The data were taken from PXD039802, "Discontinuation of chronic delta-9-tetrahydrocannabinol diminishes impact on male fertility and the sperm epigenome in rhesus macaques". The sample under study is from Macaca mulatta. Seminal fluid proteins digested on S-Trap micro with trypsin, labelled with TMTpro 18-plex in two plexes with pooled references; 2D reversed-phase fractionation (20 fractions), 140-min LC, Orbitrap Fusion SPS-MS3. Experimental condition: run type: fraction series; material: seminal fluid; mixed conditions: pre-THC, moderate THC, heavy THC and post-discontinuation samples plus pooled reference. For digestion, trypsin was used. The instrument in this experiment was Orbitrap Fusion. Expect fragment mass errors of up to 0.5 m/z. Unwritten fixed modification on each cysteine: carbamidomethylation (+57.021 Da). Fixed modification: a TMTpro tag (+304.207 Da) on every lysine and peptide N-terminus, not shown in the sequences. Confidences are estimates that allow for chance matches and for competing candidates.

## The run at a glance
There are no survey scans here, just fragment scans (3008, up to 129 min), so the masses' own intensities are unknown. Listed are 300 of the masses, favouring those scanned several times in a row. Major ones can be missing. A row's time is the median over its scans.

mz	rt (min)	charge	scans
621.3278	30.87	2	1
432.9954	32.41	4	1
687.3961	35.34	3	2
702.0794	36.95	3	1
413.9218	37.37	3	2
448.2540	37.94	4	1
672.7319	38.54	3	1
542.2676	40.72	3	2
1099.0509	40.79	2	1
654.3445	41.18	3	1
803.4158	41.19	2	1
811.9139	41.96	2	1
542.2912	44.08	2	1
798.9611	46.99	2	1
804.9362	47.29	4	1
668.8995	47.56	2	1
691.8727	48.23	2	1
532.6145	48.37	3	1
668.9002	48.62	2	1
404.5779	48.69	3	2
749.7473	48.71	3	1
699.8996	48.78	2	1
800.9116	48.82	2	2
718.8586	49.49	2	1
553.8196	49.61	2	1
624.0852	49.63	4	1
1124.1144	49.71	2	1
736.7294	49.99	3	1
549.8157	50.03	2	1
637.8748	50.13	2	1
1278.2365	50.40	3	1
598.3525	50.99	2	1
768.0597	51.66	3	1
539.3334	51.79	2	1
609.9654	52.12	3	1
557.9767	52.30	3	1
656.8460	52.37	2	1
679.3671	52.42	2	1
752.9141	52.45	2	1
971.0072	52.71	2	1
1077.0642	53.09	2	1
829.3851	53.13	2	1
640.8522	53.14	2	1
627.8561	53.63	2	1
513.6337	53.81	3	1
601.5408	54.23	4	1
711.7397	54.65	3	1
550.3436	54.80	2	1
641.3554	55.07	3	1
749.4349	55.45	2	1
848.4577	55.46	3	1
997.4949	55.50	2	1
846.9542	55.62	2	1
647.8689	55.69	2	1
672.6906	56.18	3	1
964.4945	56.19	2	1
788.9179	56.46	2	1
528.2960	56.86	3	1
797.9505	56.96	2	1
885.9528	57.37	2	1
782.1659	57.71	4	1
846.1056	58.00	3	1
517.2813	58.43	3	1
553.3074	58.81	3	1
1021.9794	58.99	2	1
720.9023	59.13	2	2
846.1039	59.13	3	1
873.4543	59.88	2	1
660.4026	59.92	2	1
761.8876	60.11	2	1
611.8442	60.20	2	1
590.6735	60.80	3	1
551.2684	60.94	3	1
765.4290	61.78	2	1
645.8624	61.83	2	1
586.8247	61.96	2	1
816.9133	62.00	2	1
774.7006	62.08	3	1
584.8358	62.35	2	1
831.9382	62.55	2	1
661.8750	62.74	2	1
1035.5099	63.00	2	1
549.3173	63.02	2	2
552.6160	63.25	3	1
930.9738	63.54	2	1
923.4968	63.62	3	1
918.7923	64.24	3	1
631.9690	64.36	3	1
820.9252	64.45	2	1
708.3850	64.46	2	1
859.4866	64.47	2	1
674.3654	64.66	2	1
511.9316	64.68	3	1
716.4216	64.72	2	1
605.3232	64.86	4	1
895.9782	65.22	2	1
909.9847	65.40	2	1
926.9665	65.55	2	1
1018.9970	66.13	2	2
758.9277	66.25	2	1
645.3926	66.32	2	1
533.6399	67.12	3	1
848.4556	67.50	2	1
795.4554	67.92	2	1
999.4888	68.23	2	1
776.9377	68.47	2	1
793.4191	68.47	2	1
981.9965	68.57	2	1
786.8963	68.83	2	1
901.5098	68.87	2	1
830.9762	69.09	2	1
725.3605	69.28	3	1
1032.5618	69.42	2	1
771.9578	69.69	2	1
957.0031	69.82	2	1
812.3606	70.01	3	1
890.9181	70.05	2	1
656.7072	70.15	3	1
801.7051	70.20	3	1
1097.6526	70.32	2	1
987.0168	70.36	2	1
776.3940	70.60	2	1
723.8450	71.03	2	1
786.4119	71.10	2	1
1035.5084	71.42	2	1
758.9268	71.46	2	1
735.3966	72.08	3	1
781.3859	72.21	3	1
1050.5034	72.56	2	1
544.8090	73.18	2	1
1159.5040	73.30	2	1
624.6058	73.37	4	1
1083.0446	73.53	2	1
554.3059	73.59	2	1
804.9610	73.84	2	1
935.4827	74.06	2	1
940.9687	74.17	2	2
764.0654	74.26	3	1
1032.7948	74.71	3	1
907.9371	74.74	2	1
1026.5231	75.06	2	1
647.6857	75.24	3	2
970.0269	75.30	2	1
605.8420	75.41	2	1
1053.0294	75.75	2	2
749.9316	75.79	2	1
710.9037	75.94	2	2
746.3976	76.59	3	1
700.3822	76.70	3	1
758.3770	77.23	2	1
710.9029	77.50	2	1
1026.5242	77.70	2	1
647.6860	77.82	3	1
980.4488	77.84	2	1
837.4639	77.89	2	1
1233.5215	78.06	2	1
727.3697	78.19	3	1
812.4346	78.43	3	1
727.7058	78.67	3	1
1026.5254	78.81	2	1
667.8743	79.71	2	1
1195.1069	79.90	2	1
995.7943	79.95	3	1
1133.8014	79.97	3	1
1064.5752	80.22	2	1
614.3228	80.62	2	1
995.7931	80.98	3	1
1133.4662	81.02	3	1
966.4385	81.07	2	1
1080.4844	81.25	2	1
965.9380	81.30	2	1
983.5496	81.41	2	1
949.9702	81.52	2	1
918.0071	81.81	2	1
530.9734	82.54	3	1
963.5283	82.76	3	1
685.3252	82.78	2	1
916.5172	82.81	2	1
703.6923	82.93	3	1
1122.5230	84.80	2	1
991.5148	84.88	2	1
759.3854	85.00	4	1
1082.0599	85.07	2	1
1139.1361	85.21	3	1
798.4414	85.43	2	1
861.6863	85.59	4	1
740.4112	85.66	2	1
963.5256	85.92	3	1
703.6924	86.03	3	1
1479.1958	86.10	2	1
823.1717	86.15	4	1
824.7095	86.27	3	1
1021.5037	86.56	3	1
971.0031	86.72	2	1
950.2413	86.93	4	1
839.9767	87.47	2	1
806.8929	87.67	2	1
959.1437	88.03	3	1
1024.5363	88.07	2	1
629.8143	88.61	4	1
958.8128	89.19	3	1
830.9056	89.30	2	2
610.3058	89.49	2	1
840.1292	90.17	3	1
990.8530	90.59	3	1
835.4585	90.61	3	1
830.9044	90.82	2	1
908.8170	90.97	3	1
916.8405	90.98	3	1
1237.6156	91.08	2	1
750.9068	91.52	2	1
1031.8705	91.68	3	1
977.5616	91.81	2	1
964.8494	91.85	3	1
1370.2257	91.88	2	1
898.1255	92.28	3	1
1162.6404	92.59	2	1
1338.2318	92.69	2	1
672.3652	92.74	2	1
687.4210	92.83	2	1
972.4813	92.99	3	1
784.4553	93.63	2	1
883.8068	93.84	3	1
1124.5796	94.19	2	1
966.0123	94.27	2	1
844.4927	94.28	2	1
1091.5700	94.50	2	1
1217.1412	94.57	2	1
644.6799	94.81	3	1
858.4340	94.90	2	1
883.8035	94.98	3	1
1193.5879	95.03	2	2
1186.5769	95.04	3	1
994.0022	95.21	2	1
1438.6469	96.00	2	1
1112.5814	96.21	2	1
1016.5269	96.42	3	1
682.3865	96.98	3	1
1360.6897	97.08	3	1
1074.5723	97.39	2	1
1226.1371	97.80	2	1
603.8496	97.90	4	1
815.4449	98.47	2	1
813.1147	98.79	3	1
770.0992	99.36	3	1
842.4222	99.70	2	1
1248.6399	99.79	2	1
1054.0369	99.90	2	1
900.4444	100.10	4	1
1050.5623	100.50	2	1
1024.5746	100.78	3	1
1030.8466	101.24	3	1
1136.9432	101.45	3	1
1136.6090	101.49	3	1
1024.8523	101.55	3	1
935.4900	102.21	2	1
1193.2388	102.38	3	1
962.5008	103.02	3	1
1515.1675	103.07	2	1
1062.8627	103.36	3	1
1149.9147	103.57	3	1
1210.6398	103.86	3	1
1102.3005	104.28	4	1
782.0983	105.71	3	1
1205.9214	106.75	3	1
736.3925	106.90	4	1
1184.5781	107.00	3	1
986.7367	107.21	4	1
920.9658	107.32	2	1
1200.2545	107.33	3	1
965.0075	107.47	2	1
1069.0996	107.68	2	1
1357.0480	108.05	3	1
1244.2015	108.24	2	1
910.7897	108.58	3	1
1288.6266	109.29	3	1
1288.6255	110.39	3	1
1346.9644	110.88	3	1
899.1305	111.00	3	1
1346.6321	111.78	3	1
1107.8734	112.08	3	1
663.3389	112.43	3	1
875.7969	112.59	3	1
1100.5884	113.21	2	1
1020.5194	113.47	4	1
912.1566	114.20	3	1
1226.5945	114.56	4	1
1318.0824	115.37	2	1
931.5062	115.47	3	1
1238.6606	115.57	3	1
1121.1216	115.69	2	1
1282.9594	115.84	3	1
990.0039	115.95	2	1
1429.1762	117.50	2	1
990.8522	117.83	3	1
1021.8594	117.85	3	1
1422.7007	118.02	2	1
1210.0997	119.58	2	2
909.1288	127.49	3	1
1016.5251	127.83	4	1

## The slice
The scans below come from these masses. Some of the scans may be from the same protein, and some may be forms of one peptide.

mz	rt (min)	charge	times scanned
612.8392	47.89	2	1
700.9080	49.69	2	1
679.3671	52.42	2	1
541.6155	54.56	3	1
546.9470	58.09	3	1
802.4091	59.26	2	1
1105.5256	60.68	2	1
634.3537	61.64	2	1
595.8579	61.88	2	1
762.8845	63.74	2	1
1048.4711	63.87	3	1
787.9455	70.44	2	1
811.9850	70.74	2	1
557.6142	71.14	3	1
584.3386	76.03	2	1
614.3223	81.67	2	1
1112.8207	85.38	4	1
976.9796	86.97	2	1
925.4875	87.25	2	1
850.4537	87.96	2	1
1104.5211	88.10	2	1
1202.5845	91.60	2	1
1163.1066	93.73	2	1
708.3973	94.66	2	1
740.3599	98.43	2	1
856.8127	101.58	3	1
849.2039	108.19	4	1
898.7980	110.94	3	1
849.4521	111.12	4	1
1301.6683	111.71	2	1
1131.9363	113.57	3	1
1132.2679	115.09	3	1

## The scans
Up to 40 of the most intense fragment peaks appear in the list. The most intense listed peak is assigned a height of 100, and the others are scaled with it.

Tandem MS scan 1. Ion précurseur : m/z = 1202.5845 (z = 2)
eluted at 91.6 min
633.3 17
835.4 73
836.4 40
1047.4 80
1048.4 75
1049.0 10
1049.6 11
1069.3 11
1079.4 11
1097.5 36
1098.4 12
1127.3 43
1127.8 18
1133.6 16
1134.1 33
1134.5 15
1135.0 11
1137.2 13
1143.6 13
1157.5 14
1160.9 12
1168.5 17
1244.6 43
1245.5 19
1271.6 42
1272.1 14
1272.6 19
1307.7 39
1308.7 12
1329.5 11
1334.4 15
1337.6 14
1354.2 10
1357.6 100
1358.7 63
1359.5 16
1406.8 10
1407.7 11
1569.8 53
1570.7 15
Best hit: GTCQCSVFLPDTTFPVDR
Posterior probability: 90%
Competing matches: -
Protein: Olfactomedin 4 (OLFM4, F7H4W7)
Explained peaks: y5 = 633.3, y7 = 835.4, y7 iso1 = 836.4, y9 = 1047.4, b7-H2O = 1079.4, b7 = 1097.5, b7 iso1 = 1098.4, y10-NH3 = 1143.6, b8 = 1244.6, b8 iso1 = 1245.5, y11 = 1307.7, y11 iso1 = 1308.7, b9 = 1357.6, b9 iso1 = 1358.7, y12 = 1406.8, b11 = 1569.8, b11 iso1 = 1570.7

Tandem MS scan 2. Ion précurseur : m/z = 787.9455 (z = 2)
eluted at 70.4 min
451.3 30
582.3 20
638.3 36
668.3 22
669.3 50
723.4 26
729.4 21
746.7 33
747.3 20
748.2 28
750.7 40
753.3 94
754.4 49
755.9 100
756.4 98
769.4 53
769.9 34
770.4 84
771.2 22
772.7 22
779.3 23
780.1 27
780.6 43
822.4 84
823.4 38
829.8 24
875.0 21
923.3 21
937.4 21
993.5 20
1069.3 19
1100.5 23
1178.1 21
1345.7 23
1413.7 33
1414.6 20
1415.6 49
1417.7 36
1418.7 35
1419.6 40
Best hit: AFIDANGMK
Posterior probability: 60%
Competing matches: AFDIANGMK, probability 20%
These differ by one swap of neighbours.
Protein: Cytosolic carboxypeptidase 1 (AGTPBP1, A0A5F7ZUG8), if the peptide is right
Explained peaks for the leading candidate: y1 = 451.3, y2 = 582.3, a4 = 723.4, y4 = 753.3, y4 iso1 = 754.4, b5 = 822.4, b5 iso1 = 823.4, b7 = 993.5

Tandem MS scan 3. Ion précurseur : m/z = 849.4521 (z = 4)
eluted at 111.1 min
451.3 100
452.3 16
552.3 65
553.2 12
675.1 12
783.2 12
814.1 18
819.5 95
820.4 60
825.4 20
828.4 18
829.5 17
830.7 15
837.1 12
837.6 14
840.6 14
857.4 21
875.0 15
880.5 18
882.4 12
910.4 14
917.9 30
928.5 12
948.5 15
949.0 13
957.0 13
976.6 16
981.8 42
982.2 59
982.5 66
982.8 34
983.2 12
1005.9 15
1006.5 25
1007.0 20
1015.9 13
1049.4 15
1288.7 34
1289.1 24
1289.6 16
Best hit: IQCLPPSQDEEVQTVGQIELCLTK as its M+1 isotope
Posterior probability: 40%
Competing matches: IQCLPPSQDEEVQ(+0.98)TVGQIELCLTK, probability 5%; IQCLPPSQ(+0.98)DEEVQTVGQIELCLTK, probability 5%
Protein: Ribonuclease T2 (RNASET2, F7ASF6), if the peptide is right
Explained peaks for the leading candidate: y1 = 451.3, y1 iso1 = 452.3, y2 = 552.3, y2 iso1 = 553.2, b4 = 819.5, b4 iso1 = 820.4, y4 = 825.4, y20(2+) = 1288.7

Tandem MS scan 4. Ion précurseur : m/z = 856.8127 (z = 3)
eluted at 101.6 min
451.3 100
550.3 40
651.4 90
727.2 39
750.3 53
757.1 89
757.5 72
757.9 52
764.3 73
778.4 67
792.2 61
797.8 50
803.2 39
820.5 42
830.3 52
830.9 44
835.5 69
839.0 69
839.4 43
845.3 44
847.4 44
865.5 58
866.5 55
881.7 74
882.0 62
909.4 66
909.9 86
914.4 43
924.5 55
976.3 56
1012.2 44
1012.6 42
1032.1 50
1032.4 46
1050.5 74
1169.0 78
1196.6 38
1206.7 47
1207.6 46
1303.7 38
Best hit: SVTVAEGLIEDHFDVTVK as its M+1 isotope
Posterior probability: 90%
Competing matches: -
Protein: Aminopeptidase (ERAP1, A0A1D5Q8U0)
Explained peaks: y1 = 451.3, y2 = 550.3, y3 = 651.4, y4 = 750.3, b12(2+) = 778.4, y12(2+) = 839.0, y5 = 865.5, b14(2+) = 909.9, y6 = 1012.6, b10 = 1303.7

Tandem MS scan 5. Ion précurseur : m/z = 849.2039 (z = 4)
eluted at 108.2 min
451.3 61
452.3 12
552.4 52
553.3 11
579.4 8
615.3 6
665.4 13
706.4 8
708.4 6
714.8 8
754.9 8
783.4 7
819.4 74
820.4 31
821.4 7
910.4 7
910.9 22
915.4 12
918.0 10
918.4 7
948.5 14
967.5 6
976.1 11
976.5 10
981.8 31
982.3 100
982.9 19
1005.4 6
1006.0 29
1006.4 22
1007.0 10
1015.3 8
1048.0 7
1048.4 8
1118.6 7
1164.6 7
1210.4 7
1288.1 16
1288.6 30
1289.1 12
Best hit: IQCLPPSQDEEVQTVGQIELCLTK
Posterior probability: 90%
Competing matches: -
Protein: Ribonuclease T2 (RNASET2, F7ASF6)
Explained peaks: y1 = 451.3, y1 iso1 = 452.3, y2 = 552.4, y2 iso1 = 553.3, y3 = 665.4, b3 = 706.4, y11(2+) = 783.4, b4 = 819.4, b4 iso1 = 820.4, b13(2+) = 915.4, b15-H2O(2+) = 1006.0, b18(2+) = 1164.6, y20(2+) = 1288.6

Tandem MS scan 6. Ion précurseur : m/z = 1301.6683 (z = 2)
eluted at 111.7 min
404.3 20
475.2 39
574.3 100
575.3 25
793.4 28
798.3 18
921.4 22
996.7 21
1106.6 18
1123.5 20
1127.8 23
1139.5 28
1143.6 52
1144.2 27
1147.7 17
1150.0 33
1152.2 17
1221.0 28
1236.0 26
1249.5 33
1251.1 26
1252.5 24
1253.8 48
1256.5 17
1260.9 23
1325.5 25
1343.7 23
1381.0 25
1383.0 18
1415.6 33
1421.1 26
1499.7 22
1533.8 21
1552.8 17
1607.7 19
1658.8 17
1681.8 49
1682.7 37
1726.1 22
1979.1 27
Best hit: VAVPYSPAVGVDFELESFSER
Posterior probability: 90%
Competing matches: -
Protein: Carboxypeptidase E (CPE, F7FE30)
Explained peaks: b1 = 404.3, b2 = 475.2, b3 = 574.3, b3 iso1 = 575.3, b6 = 921.4, y8 = 996.7, y9 = 1143.6, y15 = 1681.8, y15 iso1 = 1682.7

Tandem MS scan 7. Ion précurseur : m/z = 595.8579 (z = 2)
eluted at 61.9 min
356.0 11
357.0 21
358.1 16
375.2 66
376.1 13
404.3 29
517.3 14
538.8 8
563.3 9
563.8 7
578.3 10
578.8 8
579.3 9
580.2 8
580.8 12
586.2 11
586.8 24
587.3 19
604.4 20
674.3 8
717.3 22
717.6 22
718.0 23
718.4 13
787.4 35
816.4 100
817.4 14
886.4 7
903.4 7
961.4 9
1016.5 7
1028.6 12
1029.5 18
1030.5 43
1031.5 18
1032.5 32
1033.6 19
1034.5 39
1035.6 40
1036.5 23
Best hit: VLSPDSIR
Posterior probability: 99%
Competing matches: -
Protein: Thioredoxin domain-containing protein 3 (NME8, F6QHM5)
Explained peaks: y3 = 375.2, y3 iso1 = 376.1, b1 = 404.3, b2 = 517.3, prec-H2O(2+) = 586.8, y5 = 587.3, b3 = 604.4, y6 = 674.3, y7 = 787.4, b5 = 816.4, b5 iso1 = 817.4, b6-NH3 = 886.4, b6 = 903.4, b7 = 1016.5

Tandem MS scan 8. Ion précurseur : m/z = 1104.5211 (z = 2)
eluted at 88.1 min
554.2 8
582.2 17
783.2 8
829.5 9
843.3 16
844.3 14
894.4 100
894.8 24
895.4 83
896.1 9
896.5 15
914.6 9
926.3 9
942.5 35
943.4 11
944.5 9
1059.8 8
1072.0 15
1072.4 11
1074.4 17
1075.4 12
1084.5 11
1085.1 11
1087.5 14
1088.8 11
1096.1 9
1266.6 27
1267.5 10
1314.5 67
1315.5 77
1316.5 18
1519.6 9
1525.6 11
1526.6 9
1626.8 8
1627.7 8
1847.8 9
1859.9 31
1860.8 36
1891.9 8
Best hit: GGYTCVCPDGFLLDSSR
Posterior probability: 99%
Competing matches: -
Protein: Latent-transforming growth factor beta-binding protein 4 (LTBP4, F7H9U3)
Explained peaks: a3 or y10(2+) = 554.2, b3 = 582.2, b5 = 843.3, y8 = 894.4, b6 = 942.5, b6 iso1 = 943.4, a7 = 1074.4, b7-H2O = 1084.5, y11 = 1266.6, y11 iso1 = 1267.5, b9 = 1314.5, y13 = 1525.6, y13 iso1 = 1526.6, y14 = 1626.8, y14 iso1 = 1627.7, b14 = 1859.9, b14 iso1 = 1860.8

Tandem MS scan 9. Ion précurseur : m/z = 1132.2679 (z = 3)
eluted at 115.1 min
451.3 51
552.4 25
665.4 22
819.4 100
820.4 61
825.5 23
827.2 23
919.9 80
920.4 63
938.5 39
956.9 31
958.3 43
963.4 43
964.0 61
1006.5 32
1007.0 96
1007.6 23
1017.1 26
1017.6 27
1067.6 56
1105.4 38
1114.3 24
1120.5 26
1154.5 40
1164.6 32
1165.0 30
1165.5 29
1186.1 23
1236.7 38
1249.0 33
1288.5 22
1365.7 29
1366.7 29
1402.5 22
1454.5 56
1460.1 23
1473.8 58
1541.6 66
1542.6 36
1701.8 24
Best hit: IQCLPPSQDEEVQTVGQIELCLTK as its M+1 isotope
Posterior probability: 25%
Competing matches: IQCLPPSQ(+0.98)DEEVQTVGQIELCLTK, probability 25%; IQ(+0.98)CLPPSQDEEVQTVGQIELCLTK, probability 15%; IQCLPPSQDEEVQTVGQ(+0.98)IELCLTK, probability 10%
Protein: Ribonuclease T2 (RNASET2, F7ASF6), if the peptide is right
Explained peaks for the leading candidate: y1 = 451.3, y2 = 552.4, y3 = 665.4, b4 = 819.4, b4 iso1 = 820.4, y4 = 825.5, y5 = 938.5, y15-H2O(2+) = 1017.1, y6 = 1067.6, b18(2+) = 1164.6, y20(2+) = 1288.5, y9 = 1365.7, y9 iso1 = 1366.7

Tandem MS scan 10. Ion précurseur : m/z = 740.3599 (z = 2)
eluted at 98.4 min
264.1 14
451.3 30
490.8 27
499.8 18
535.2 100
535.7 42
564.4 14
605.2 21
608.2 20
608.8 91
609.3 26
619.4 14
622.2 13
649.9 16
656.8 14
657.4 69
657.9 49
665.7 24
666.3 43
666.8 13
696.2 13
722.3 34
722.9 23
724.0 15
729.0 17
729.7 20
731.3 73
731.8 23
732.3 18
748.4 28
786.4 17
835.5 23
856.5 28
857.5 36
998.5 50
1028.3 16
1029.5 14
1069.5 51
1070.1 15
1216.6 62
Best hit: NSLESYAFNM
Posterior probability: 99%
Competing matches: -
Protein: Heat shock cognate 71 kDa protein (HSPA8, F6RLH5)
Explained peaks: y2 = 264.1, b3 = 619.4, prec-H2O(2+) = 731.3, y6 = 732.3, b4 = 748.4, b5 = 835.5, b6 = 998.5, b7 = 1069.5, b8 = 1216.6

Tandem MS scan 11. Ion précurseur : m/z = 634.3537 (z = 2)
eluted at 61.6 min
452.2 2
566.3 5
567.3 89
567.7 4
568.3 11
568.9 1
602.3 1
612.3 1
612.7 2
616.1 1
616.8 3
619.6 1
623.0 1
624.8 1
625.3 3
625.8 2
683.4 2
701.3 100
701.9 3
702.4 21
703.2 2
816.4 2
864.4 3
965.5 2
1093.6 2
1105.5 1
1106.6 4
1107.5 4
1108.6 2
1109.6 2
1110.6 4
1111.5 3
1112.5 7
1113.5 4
Best hit: FDPSLTQR
Posterior probability: 99%
Competing matches: -
Protein: Serpin family F member 2 (SERPINF2, F7BTD3)
Explained peaks: b1 = 452.2, b2 = 567.3, prec-H2O(2+) = 625.3, y6 = 701.3, b5 = 864.4, b6 = 965.5, b7 = 1093.6

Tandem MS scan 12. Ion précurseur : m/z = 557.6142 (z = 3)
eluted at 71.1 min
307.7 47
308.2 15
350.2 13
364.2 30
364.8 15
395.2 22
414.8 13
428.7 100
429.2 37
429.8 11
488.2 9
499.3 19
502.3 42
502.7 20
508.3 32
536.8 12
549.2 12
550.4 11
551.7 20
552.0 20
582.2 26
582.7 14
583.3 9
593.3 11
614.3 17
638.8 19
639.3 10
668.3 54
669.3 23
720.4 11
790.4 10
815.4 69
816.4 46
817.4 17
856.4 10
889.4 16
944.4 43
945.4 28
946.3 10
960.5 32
Best hit: GHDLEFCLYGR
Posterior probability: 99%
Competing matches: -
Protein: Sortilin (SORT1, A0A1D5QVV8)
Explained peaks: b3(2+) = 307.7, b4(2+) = 364.2, y3 = 395.2, b5(2+) = 428.7, b2 = 499.3, b6(2+) = 502.3, y4 = 508.3, prec-H2O(3+) = 551.7, b7(2+) = 582.2, b3 = 614.3, b8(2+) = 638.8, y5 = 668.3, y5 iso1 = 669.3, b9(2+) = 720.4, y6 = 815.4, y6 iso1 = 816.4, b5 = 856.4, y7 = 944.4, y7 iso1 = 945.4

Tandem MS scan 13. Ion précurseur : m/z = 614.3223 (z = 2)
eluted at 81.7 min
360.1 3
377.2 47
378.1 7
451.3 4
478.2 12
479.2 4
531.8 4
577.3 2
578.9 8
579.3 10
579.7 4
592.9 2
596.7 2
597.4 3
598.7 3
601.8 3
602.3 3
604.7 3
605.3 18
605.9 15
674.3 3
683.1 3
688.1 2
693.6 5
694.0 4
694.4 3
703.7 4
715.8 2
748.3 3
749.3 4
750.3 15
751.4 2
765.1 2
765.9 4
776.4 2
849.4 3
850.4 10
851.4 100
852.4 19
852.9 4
Best hit: VSCVTPNF
Posterior probability: 90%
Competing matches: -
Protein: WAP four-disulfide core domain protein 2 (WFDC2, F7HII1)
Explained peaks: y3-NH3 = 360.1, y3 = 377.2, y3 iso1 = 378.1, y4 = 478.2, y4 iso1 = 479.2, y5 = 577.3, prec-H2O(2+) = 605.3, b4 = 750.3, b4 iso1 = 751.4, b5 = 851.4, b5 iso1 = 852.4

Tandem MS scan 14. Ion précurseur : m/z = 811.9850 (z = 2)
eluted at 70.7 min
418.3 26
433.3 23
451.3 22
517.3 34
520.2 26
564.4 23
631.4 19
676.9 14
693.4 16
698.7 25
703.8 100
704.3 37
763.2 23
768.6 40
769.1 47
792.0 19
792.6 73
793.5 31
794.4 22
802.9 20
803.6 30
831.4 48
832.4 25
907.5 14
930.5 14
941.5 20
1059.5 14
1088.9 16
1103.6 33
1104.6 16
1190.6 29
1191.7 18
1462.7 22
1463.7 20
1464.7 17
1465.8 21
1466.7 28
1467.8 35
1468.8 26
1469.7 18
Best hit: QSPVDVELK
Posterior probability: 99%
Competing matches: -
Protein: Carbonic anhydrase-related protein 11 (CA11, F6XJ15)
Explained peaks: b1 = 433.3, y1 = 451.3, b2 = 520.2, y2 = 564.4, y3 = 693.4, y4 = 792.6, y4 iso1 = 793.5, prec-H2O(2+) = 802.9, b5 = 831.4, b5 iso1 = 832.4, y5 = 907.5, b6 = 930.5, b7 = 1059.5, y7 = 1103.6, y7 iso1 = 1104.6, y8 = 1190.6, y8 iso1 = 1191.7

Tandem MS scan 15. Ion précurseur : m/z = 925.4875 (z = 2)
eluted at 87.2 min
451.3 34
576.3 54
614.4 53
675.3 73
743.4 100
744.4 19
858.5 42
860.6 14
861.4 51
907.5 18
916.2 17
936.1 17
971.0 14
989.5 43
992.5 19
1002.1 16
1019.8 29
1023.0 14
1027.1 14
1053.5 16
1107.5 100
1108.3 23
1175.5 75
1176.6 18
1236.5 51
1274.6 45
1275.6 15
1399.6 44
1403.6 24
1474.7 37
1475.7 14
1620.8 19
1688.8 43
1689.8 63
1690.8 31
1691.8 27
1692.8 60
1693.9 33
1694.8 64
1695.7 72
Best hit: AAEVWMDEYK
Posterior probability: 99%
Competing matches: -
Protein: Polypeptide N-acetylgalactosaminyltransferase (GALNT2, A0A1D5RIQ7)
Explained peaks: y1 = 451.3, b3 = 576.3, y2 = 614.4, b4 = 675.3, y3 = 743.4, y3 iso1 = 744.4, y4 = 858.5, b5 = 861.4, prec-H2O(2+) = 916.2, y5 = 989.5, b6 = 992.5, b7 = 1107.5, b7 iso1 = 1108.3, y6 = 1175.5, y6 iso1 = 1176.6, b8 = 1236.5, y7 = 1274.6, y7 iso1 = 1275.6, b9 = 1399.6, y8 = 1403.6, y9 = 1474.7, y9 iso1 = 1475.7

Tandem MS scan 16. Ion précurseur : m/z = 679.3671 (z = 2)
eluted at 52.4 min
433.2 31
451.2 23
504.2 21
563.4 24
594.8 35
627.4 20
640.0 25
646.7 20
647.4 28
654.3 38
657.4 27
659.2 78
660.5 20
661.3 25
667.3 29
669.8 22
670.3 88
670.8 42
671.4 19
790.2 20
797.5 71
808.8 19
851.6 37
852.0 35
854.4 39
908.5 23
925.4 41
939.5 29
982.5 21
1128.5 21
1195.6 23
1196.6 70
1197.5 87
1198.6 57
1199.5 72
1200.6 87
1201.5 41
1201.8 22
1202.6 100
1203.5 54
Best hit: QAQYLGMSR
Posterior probability: 90%
Competing matches: -
Protein: Adenosylhomocysteinase (AHCY, H9ES33)
Explained peaks: b1 = 433.2, b2 = 504.2, y5 = 563.4, prec-H2O(2+) = 670.3, y7 = 854.4, b5 = 908.5, y8 = 925.4

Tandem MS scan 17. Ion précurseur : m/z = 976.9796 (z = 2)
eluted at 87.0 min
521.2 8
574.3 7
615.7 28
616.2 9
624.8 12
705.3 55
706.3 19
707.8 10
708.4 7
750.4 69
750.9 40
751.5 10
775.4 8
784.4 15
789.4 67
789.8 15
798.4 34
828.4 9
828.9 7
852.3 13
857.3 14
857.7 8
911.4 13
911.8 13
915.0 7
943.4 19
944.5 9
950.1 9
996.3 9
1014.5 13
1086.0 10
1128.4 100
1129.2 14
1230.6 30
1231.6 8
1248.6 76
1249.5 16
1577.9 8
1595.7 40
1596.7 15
Best hit: GNHCGIASFPSYPEI
Posterior probability: 99%
Competing matches: -
Protein: Cathepsin K (CTSS, F7B4I9)
Explained peaks: y4 = 521.2, b9(2+) = 624.8, y6 = 705.3, y6 iso1 = 706.3, b12(2+) = 798.4, y7 = 852.3, b14(2+) = 911.4, b6 = 943.4, b6 iso1 = 944.5, b7 = 1014.5, b9-H2O = 1230.6, b9-H2O iso1 = 1231.6, b9 = 1248.6, b9 iso1 = 1249.5, b12-H2O = 1577.9, b12 = 1595.7, b12 iso1 = 1596.7

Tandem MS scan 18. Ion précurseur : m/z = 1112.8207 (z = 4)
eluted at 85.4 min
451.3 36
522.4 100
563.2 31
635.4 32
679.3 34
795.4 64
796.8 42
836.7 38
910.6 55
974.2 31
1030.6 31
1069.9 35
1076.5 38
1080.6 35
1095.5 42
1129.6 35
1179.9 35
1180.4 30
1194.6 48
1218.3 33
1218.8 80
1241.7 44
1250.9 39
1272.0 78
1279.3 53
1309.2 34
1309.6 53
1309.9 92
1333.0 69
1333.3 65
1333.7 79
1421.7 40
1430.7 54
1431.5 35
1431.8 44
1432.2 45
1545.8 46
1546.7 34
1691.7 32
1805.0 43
Best hit: unknown

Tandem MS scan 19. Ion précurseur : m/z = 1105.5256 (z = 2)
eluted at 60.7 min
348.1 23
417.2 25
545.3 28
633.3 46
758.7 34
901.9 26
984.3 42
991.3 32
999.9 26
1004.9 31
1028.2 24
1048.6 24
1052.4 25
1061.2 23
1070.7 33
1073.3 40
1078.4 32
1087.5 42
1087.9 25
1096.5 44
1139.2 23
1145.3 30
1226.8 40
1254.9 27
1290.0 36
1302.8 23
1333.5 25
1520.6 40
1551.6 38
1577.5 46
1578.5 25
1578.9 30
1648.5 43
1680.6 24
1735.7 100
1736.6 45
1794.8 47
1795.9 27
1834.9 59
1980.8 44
Best hit: AVSAGTSSTCGSYFNPGSR
Posterior probability: 90%
Competing matches: -
Protein: Alpha-amylase (AMY2B, H9EX43)
Explained peaks: a1 = 348.1, b3-NH3 = 545.3, b4 = 633.3, y9 = 984.3, b9-H2O = 1048.6, prec-H2O(2+) = 1096.5, b10 = 1226.8, y14 = 1520.6, y15 = 1577.5, y15 iso1 = 1578.5, y16 = 1648.5, b14 = 1680.6, y17 = 1735.7, y17 iso1 = 1736.6, b15 = 1794.8, b15 iso1 = 1795.9, y18 = 1834.9

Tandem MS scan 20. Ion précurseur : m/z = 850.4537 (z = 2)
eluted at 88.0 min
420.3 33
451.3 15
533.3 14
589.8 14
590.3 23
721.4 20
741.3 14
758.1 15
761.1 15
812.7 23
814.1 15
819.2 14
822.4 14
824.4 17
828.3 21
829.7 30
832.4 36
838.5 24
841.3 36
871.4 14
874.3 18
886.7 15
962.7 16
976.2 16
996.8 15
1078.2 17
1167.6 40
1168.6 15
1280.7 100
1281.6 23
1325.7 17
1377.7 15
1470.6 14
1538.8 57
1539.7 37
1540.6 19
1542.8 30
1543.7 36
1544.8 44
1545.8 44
Best hit: DLGMESQIFISR
Posterior probability: 90%
Competing matches: -
Protein: Rab GDP dissociation inhibitor (GDI2, H9ELY9)
Explained peaks: b1 = 420.3, b2 = 533.3, b3 = 590.3, b4 = 721.4, a5 = 822.4, b5-H2O = 832.4, prec-H2O(2+) = 841.3, y10 = 1167.6, y10 iso1 = 1168.6, y11 = 1280.7, y11 iso1 = 1281.6, b9 = 1325.7

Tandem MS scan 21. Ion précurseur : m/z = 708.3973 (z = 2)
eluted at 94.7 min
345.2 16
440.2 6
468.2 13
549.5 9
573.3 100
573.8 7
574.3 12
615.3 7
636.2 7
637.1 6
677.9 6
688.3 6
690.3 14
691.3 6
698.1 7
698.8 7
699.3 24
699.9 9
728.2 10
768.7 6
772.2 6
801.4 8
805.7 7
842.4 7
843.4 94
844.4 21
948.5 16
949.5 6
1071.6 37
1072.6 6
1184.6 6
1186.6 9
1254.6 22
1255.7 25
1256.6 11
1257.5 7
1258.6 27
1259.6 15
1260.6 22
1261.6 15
Best hit: YFLDVELGR
Posterior probability: 99%
Competing matches: -
Protein: Cystatin-C (CST3, O19092)
Explained peaks: y3 = 345.2, a1 = 440.2, b1 = 468.2, y5 = 573.3, b2 = 615.3, y6 = 688.3, prec-H2O(2+) = 699.3, b3 = 728.2, y7 = 801.4, b4 = 843.4, b4 iso1 = 844.4, y8 = 948.5, y8 iso1 = 949.5, b6 = 1071.6, b6 iso1 = 1072.6, b7 = 1184.6

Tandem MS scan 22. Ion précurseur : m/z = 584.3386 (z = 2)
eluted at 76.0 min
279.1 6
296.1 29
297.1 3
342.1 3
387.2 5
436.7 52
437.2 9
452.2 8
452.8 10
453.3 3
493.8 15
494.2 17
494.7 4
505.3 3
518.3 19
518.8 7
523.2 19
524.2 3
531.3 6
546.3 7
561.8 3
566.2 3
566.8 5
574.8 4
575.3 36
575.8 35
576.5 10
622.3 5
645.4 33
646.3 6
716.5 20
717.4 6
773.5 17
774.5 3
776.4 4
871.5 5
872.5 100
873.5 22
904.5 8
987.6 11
Best hit: QIVAGVNY
Posterior probability: 99%
Competing matches: -
Protein: Cystatin-C (CST3, O19092)
Explained peaks: y2-NH3 = 279.1, y2 = 296.1, y4 = 452.2, y5-H2O = 505.3, a2 = 518.3, y5 = 523.2, y5 iso1 = 524.2, b2 = 546.3, prec-H2O(2+) = 575.3, y6 = 622.3, b3 = 645.4, b3 iso1 = 646.3, b4 = 716.5, b5 = 773.5, b5 iso1 = 774.5, b6 = 872.5, b6 iso1 = 873.5

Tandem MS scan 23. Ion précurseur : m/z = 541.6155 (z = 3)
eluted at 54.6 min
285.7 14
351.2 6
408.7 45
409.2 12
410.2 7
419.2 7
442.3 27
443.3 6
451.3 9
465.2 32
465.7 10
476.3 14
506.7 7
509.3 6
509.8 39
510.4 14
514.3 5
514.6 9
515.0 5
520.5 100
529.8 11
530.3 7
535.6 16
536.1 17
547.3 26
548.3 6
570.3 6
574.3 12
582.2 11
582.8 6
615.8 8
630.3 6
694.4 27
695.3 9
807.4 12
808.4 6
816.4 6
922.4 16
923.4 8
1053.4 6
Best hit: HQMDLM(+15.99)ATLSR
Posterior probability: 99%
Competing matches: -
Protein: Serpin family F member 2 (SERPINF2, F7BTD3)
Explained peaks: b2(2+) = 285.7, b3(2+) = 351.2, b4(2+) = 408.7, b1 = 442.3, b1 iso1 = 443.3, b5(2+) = 465.2, y4 = 476.3, b6-H2O(2+) = 529.8, prec-H2O(3+) = 535.6, y5 = 547.3, y5 iso1 = 548.3, b2 = 570.3, b7(2+) = 574.3, y10-H2O(2+) = 582.2, b8-H2O(2+) = 615.8, y6 = 694.4, y6 iso1 = 695.3, y7 = 807.4, y7 iso1 = 808.4, b4 = 816.4, y8 = 922.4, y8 iso1 = 923.4, y9 = 1053.4

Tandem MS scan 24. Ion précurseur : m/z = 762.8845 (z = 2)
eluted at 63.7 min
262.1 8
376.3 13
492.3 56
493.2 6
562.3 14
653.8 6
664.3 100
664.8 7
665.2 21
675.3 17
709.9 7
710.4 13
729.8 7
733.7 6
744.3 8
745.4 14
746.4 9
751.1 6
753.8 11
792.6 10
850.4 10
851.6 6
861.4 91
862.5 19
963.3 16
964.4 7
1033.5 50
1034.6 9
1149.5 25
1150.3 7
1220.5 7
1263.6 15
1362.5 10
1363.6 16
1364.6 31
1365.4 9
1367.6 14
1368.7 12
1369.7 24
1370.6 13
Best hit: AWLADGDTESR
Posterior probability: 99%
Competing matches: -
Protein: Ribonuclease T2 (RNASET2, F7ASF6)
Explained peaks: y2 = 262.1, b1 = 376.3, y4 = 492.3, y4 iso1 = 493.2, b2 = 562.3, y6 = 664.3, b3 = 675.3, b4 = 746.4, prec-H2O(2+) = 753.8, y8 = 850.4, b5 = 861.4, b5 iso1 = 862.5, y9 = 963.3, y9 iso1 = 964.4, b7 = 1033.5, b7 iso1 = 1034.6, y10 = 1149.5, b9 = 1263.6

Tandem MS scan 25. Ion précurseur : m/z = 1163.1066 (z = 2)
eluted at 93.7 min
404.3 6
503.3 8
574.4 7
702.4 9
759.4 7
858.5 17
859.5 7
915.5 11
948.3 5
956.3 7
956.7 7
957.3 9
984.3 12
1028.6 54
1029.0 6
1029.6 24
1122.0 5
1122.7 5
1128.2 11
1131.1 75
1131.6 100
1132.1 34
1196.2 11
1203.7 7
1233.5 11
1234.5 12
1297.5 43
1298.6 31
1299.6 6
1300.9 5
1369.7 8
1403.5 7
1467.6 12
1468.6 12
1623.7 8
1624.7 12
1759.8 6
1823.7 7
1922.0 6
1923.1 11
Best hit: VVAQGVGIPEDSIFTM(+15.99)ADR
Posterior probability: 99%
Competing matches: -
Protein: Protein AMBP (AMBP, A0A5F8A822)
Explained peaks: b1 = 404.3, b2 = 503.3, b3 = 574.4, b4 = 702.4, b5 = 759.4, b6 = 858.5, b6 iso1 = 859.5, b7 = 915.5, y8 = 956.3, b8 = 1028.6, y11 = 1297.5, y11 iso1 = 1298.6, b11 = 1369.7, y13 = 1467.6, y13 iso1 = 1468.6, y15 = 1623.7, y18 = 1922.0

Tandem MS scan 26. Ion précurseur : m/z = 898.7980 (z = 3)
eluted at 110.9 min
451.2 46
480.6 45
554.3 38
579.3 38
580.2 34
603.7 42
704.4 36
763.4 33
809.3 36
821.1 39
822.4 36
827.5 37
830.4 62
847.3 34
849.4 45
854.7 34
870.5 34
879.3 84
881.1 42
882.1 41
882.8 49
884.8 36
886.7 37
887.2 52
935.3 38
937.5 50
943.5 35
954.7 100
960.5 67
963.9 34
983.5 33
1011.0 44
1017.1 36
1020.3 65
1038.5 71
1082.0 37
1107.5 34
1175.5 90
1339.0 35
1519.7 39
Best hit: LDAGDALFVEAIHTDTDNFGIR
Posterior probability: 90%
Competing matches: -
Protein: Phospholipase A1 member A (PLA1A, F6REC7)
Explained peaks: y15(3+) = 579.3, y7 = 822.4, b6 = 847.3, b14(2+) = 879.3, y8 = 937.5, b7 = 960.5, y9 = 1038.5, y20(2+) = 1082.0, b8 = 1107.5, y10 = 1175.5

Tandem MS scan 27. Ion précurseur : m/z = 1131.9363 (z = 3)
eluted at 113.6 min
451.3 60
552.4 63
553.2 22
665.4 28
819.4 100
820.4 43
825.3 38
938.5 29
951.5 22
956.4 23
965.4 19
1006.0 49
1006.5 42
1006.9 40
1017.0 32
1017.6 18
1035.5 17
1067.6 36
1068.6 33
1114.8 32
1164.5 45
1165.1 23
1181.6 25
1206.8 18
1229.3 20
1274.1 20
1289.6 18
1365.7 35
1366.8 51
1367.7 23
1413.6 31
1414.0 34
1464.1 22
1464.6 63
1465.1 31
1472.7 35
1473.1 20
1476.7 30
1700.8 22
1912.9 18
Same neutral mass as scan 5, at another charge, but 5 min later. Shared peaks include that scan's b4, b18(2+), y1, y2 and y3.
Best hit: IQCLPPSQDEEVQTVGQIELCLTK
Posterior probability: 90%
Competing matches: -
Protein: Ribonuclease T2 (RNASET2, F7ASF6)
Explained peaks: y1 = 451.3, y2 = 552.4, y2 iso1 = 553.2, y3 = 665.4, b4 = 819.4, b4 iso1 = 820.4, y4 = 825.3, y5 = 938.5, b14-H2O(2+) = 956.4, b14(2+) = 965.4, b15-H2O(2+) = 1006.0, y6 = 1067.6, b18(2+) = 1164.5, y9 = 1365.7, b10 = 1472.7, b12 = 1700.8, b14-NH3 = 1912.9

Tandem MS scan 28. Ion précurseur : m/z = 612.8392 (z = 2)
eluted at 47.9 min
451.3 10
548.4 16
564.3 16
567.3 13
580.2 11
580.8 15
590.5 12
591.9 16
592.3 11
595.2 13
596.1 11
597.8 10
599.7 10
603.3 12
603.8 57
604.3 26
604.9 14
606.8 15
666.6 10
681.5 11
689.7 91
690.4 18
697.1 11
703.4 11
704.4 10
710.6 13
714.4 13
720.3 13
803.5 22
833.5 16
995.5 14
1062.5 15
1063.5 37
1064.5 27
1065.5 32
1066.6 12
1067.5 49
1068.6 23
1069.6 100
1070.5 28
Best hit: SLQGICSR
Posterior probability: 99%
Competing matches: -
Protein: Serpin family F member 2 (SERPINF2, F7BTD3)
Explained peaks: y5 = 592.3, prec-H2O(2+) = 603.8, b4 = 690.4, y6 = 720.3, b5 = 803.5, y7 = 833.5

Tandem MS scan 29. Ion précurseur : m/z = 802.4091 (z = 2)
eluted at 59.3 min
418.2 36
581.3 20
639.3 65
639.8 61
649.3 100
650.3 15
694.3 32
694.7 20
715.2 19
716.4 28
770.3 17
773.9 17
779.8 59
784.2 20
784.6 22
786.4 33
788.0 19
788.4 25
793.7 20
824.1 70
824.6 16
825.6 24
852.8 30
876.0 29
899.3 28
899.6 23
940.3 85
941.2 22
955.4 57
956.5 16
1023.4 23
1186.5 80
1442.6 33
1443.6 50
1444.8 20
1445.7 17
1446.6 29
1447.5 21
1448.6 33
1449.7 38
Best hit: IYGTTDNLCSR
Posterior probability: 90%
Competing matches: -
Protein: Macrophage mannose receptor 1 (MRC1, A0A5F7ZG21)
Explained peaks: b1 = 418.2, b2 = 581.3, y5 = 649.3, y5 iso1 = 650.3, prec-H2O(2+) = 793.7, b6 = 955.4, b6 iso1 = 956.5, y9 = 1023.4, y10 = 1186.5

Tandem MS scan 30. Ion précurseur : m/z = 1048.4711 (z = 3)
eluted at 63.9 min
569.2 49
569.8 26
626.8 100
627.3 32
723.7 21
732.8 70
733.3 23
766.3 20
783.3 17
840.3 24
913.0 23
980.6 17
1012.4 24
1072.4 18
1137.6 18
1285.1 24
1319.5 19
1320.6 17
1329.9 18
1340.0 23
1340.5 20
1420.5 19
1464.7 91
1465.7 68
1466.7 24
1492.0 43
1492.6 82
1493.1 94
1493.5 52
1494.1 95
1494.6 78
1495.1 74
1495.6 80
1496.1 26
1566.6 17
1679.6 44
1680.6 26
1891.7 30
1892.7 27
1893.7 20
Best hit: CCSAGCATFCSLPN(+0.98)DKEGSCPR
Posterior probability: 90%
Competing matches: -
Protein: WAP four-disulfide core domain protein 2 (WFDC2, F7HII1)
Explained peaks: y7(2+) = 569.2, y8(2+) = 626.8, y10(2+) = 732.8, b4 = 783.3, b5 or b12(2+) = 840.3, y13(2+) = 913.0, y16(2+) = 1072.4, y7 = 1137.6, b17(2+) = 1285.1, b9 = 1319.5, b9 iso1 = 1320.6, y21(2+) = 1340.0, y10 = 1464.7, y10 iso1 = 1465.7, b11 = 1566.6, b12 = 1679.6, b12 iso1 = 1680.6, b14 = 1891.7, b14 iso1 = 1892.7

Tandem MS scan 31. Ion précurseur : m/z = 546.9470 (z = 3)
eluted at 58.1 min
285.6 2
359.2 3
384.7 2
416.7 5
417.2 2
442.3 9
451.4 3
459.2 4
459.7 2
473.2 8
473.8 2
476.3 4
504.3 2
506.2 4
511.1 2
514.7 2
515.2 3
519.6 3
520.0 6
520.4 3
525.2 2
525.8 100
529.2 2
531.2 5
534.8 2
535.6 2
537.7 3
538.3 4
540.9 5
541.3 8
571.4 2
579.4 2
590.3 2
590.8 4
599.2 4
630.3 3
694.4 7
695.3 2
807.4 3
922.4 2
Against scan 23, the neutral mass is about 15.99 Da heavier. The peaks in common include scan 23's b1, y4, y6, y7 and y8. Shifted by that mass, divided by the ion's charge: scan 23's b5(2+) to 473.2.
Best hit: HQM(+15.99)DLM(+15.99)ATLSR
Posterior probability: 99%
Competing matches: -
Protein: Serpin family F member 2 (SERPINF2, F7BTD3)
Explained peaks: b1 = 442.3, b5(2+) = 473.2, y4 = 476.3, y6 = 694.4, y6 iso1 = 695.3, y7 = 807.4, y8 = 922.4

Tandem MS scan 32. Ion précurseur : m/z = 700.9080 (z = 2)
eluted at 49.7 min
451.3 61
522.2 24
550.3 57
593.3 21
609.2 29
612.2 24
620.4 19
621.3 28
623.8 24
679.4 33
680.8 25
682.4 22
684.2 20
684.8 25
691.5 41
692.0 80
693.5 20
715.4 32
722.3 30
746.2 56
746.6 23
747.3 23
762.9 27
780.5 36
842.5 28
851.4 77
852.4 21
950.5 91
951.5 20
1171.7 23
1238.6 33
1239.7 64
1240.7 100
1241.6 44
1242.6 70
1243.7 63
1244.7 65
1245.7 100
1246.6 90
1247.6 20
Best hit: GCVTEVK
Posterior probability: 99%
Competing matches: -
Protein: Cathepsin K (CTSS, F7B4I9)
Explained peaks: y1 = 451.3, b2 = 522.2, y2 = 550.3, a3 = 593.3, b3 = 621.3, y3 = 679.4, prec-H2O(2+) = 692.0, b4 = 722.3, y4 = 780.5, b5 = 851.4, b5 iso1 = 852.4, b6 = 950.5, b6 iso1 = 951.5

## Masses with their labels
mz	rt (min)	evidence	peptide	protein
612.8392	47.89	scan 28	SLQGICSR	SERPINF2
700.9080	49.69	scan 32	GCVTEVK	CTSS
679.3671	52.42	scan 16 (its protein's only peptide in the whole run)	QAQYLGMSR	AHCY (rests on one peptide)
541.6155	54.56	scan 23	HQMDLM(+15.99)ATLSR	SERPINF2
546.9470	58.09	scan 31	HQM(+15.99)DLM(+15.99)ATLSR	SERPINF2
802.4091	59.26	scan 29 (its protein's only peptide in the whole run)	IYGTTDNLCSR	MRC1 (rests on one peptide)
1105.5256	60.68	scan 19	AVSAGTSSTCGSYFNPGSR	AMY2B
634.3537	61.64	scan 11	FDPSLTQR	SERPINF2
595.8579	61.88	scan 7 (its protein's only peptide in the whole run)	VLSPDSIR	NME8 (rests on one peptide)
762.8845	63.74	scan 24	AWLADGDTESR	RNASET2
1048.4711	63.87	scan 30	CCSAGCATFCSLPN(+0.98)DKEGSCPR	WFDC2
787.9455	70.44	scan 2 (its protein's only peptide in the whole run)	AFIDANGMK (uncertain)	AGTPBP1, if the peptide is right (rests on one peptide)
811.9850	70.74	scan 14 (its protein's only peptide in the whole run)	QSPVDVELK	CA11 (rests on one peptide)
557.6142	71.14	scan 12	GHDLEFCLYGR	SORT1
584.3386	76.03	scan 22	QIVAGVNY	CST3
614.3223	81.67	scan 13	VSCVTPNF	WFDC2
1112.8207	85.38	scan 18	unknown	-
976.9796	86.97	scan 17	GNHCGIASFPSYPEI	CTSS
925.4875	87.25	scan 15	AAEVWMDEYK	GALNT2
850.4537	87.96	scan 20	DLGMESQIFISR	GDI2
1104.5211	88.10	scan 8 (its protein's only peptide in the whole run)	GGYTCVCPDGFLLDSSR	LTBP4 (rests on one peptide)
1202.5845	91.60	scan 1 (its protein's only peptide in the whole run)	GTCQCSVFLPDTTFPVDR	OLFM4 (rests on one peptide)
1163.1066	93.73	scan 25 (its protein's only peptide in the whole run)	VVAQGVGIPEDSIFTM(+15.99)ADR	AMBP (rests on one peptide)
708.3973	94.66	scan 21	YFLDVELGR	CST3
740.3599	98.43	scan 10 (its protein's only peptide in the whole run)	NSLESYAFNM	HSPA8 (rests on one peptide)
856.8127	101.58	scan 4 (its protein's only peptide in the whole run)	SVTVAEGLIEDHFDVTVK as its M+1 isotope	ERAP1 (rests on one peptide)
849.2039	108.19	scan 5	IQCLPPSQDEEVQTVGQIELCLTK	RNASET2
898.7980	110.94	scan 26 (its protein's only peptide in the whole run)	LDAGDALFVEAIHTDTDNFGIR	PLA1A (rests on one peptide)
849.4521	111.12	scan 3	IQCLPPSQDEEVQTVGQIELCLTK as its M+1 isotope (only a guess)	RNASET2, if the peptide is right
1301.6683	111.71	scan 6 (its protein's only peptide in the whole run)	VAVPYSPAVGVDFELESFSER	CPE (rests on one peptide)
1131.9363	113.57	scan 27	IQCLPPSQDEEVQTVGQIELCLTK	RNASET2
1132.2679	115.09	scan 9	IQCLPPSQDEEVQTVGQIELCLTK as its M+1 isotope (only a guess)	RNASET2, if the peptide is right

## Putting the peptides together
- Scans 5, 24 and 27: 2 peptides of Ribonuclease T2 (RNASET2, F7ASF6). These scans cover residues 182-205 and 226-236 of its 256 residues. Scans 3 and 9 may belong here too.
- Scans 11, 23, 28 and 31: 3 peptides of Serpin family F member 2 (SERPINF2, F7BTD3). These scans cover residues 168-175, 348-355 and 446-456 of its 594 residues.
- Scans 13 and 30: 2 peptides of WAP four-disulfide core domain protein 2 (WFDC2, F7HII1). These scans cover residues 60-81 and 116-123 of its 123 residues.
- Scans 17 and 32: 2 peptides of Cathepsin K (CTSS, F7B4I9). These scans cover residues 125-131 and 340-354 of its 354 residues.
- Scans 21 and 22: 2 peptides of Cystatin-C (CST3, O19092). These scans cover residues 81-96 of its 146 residues.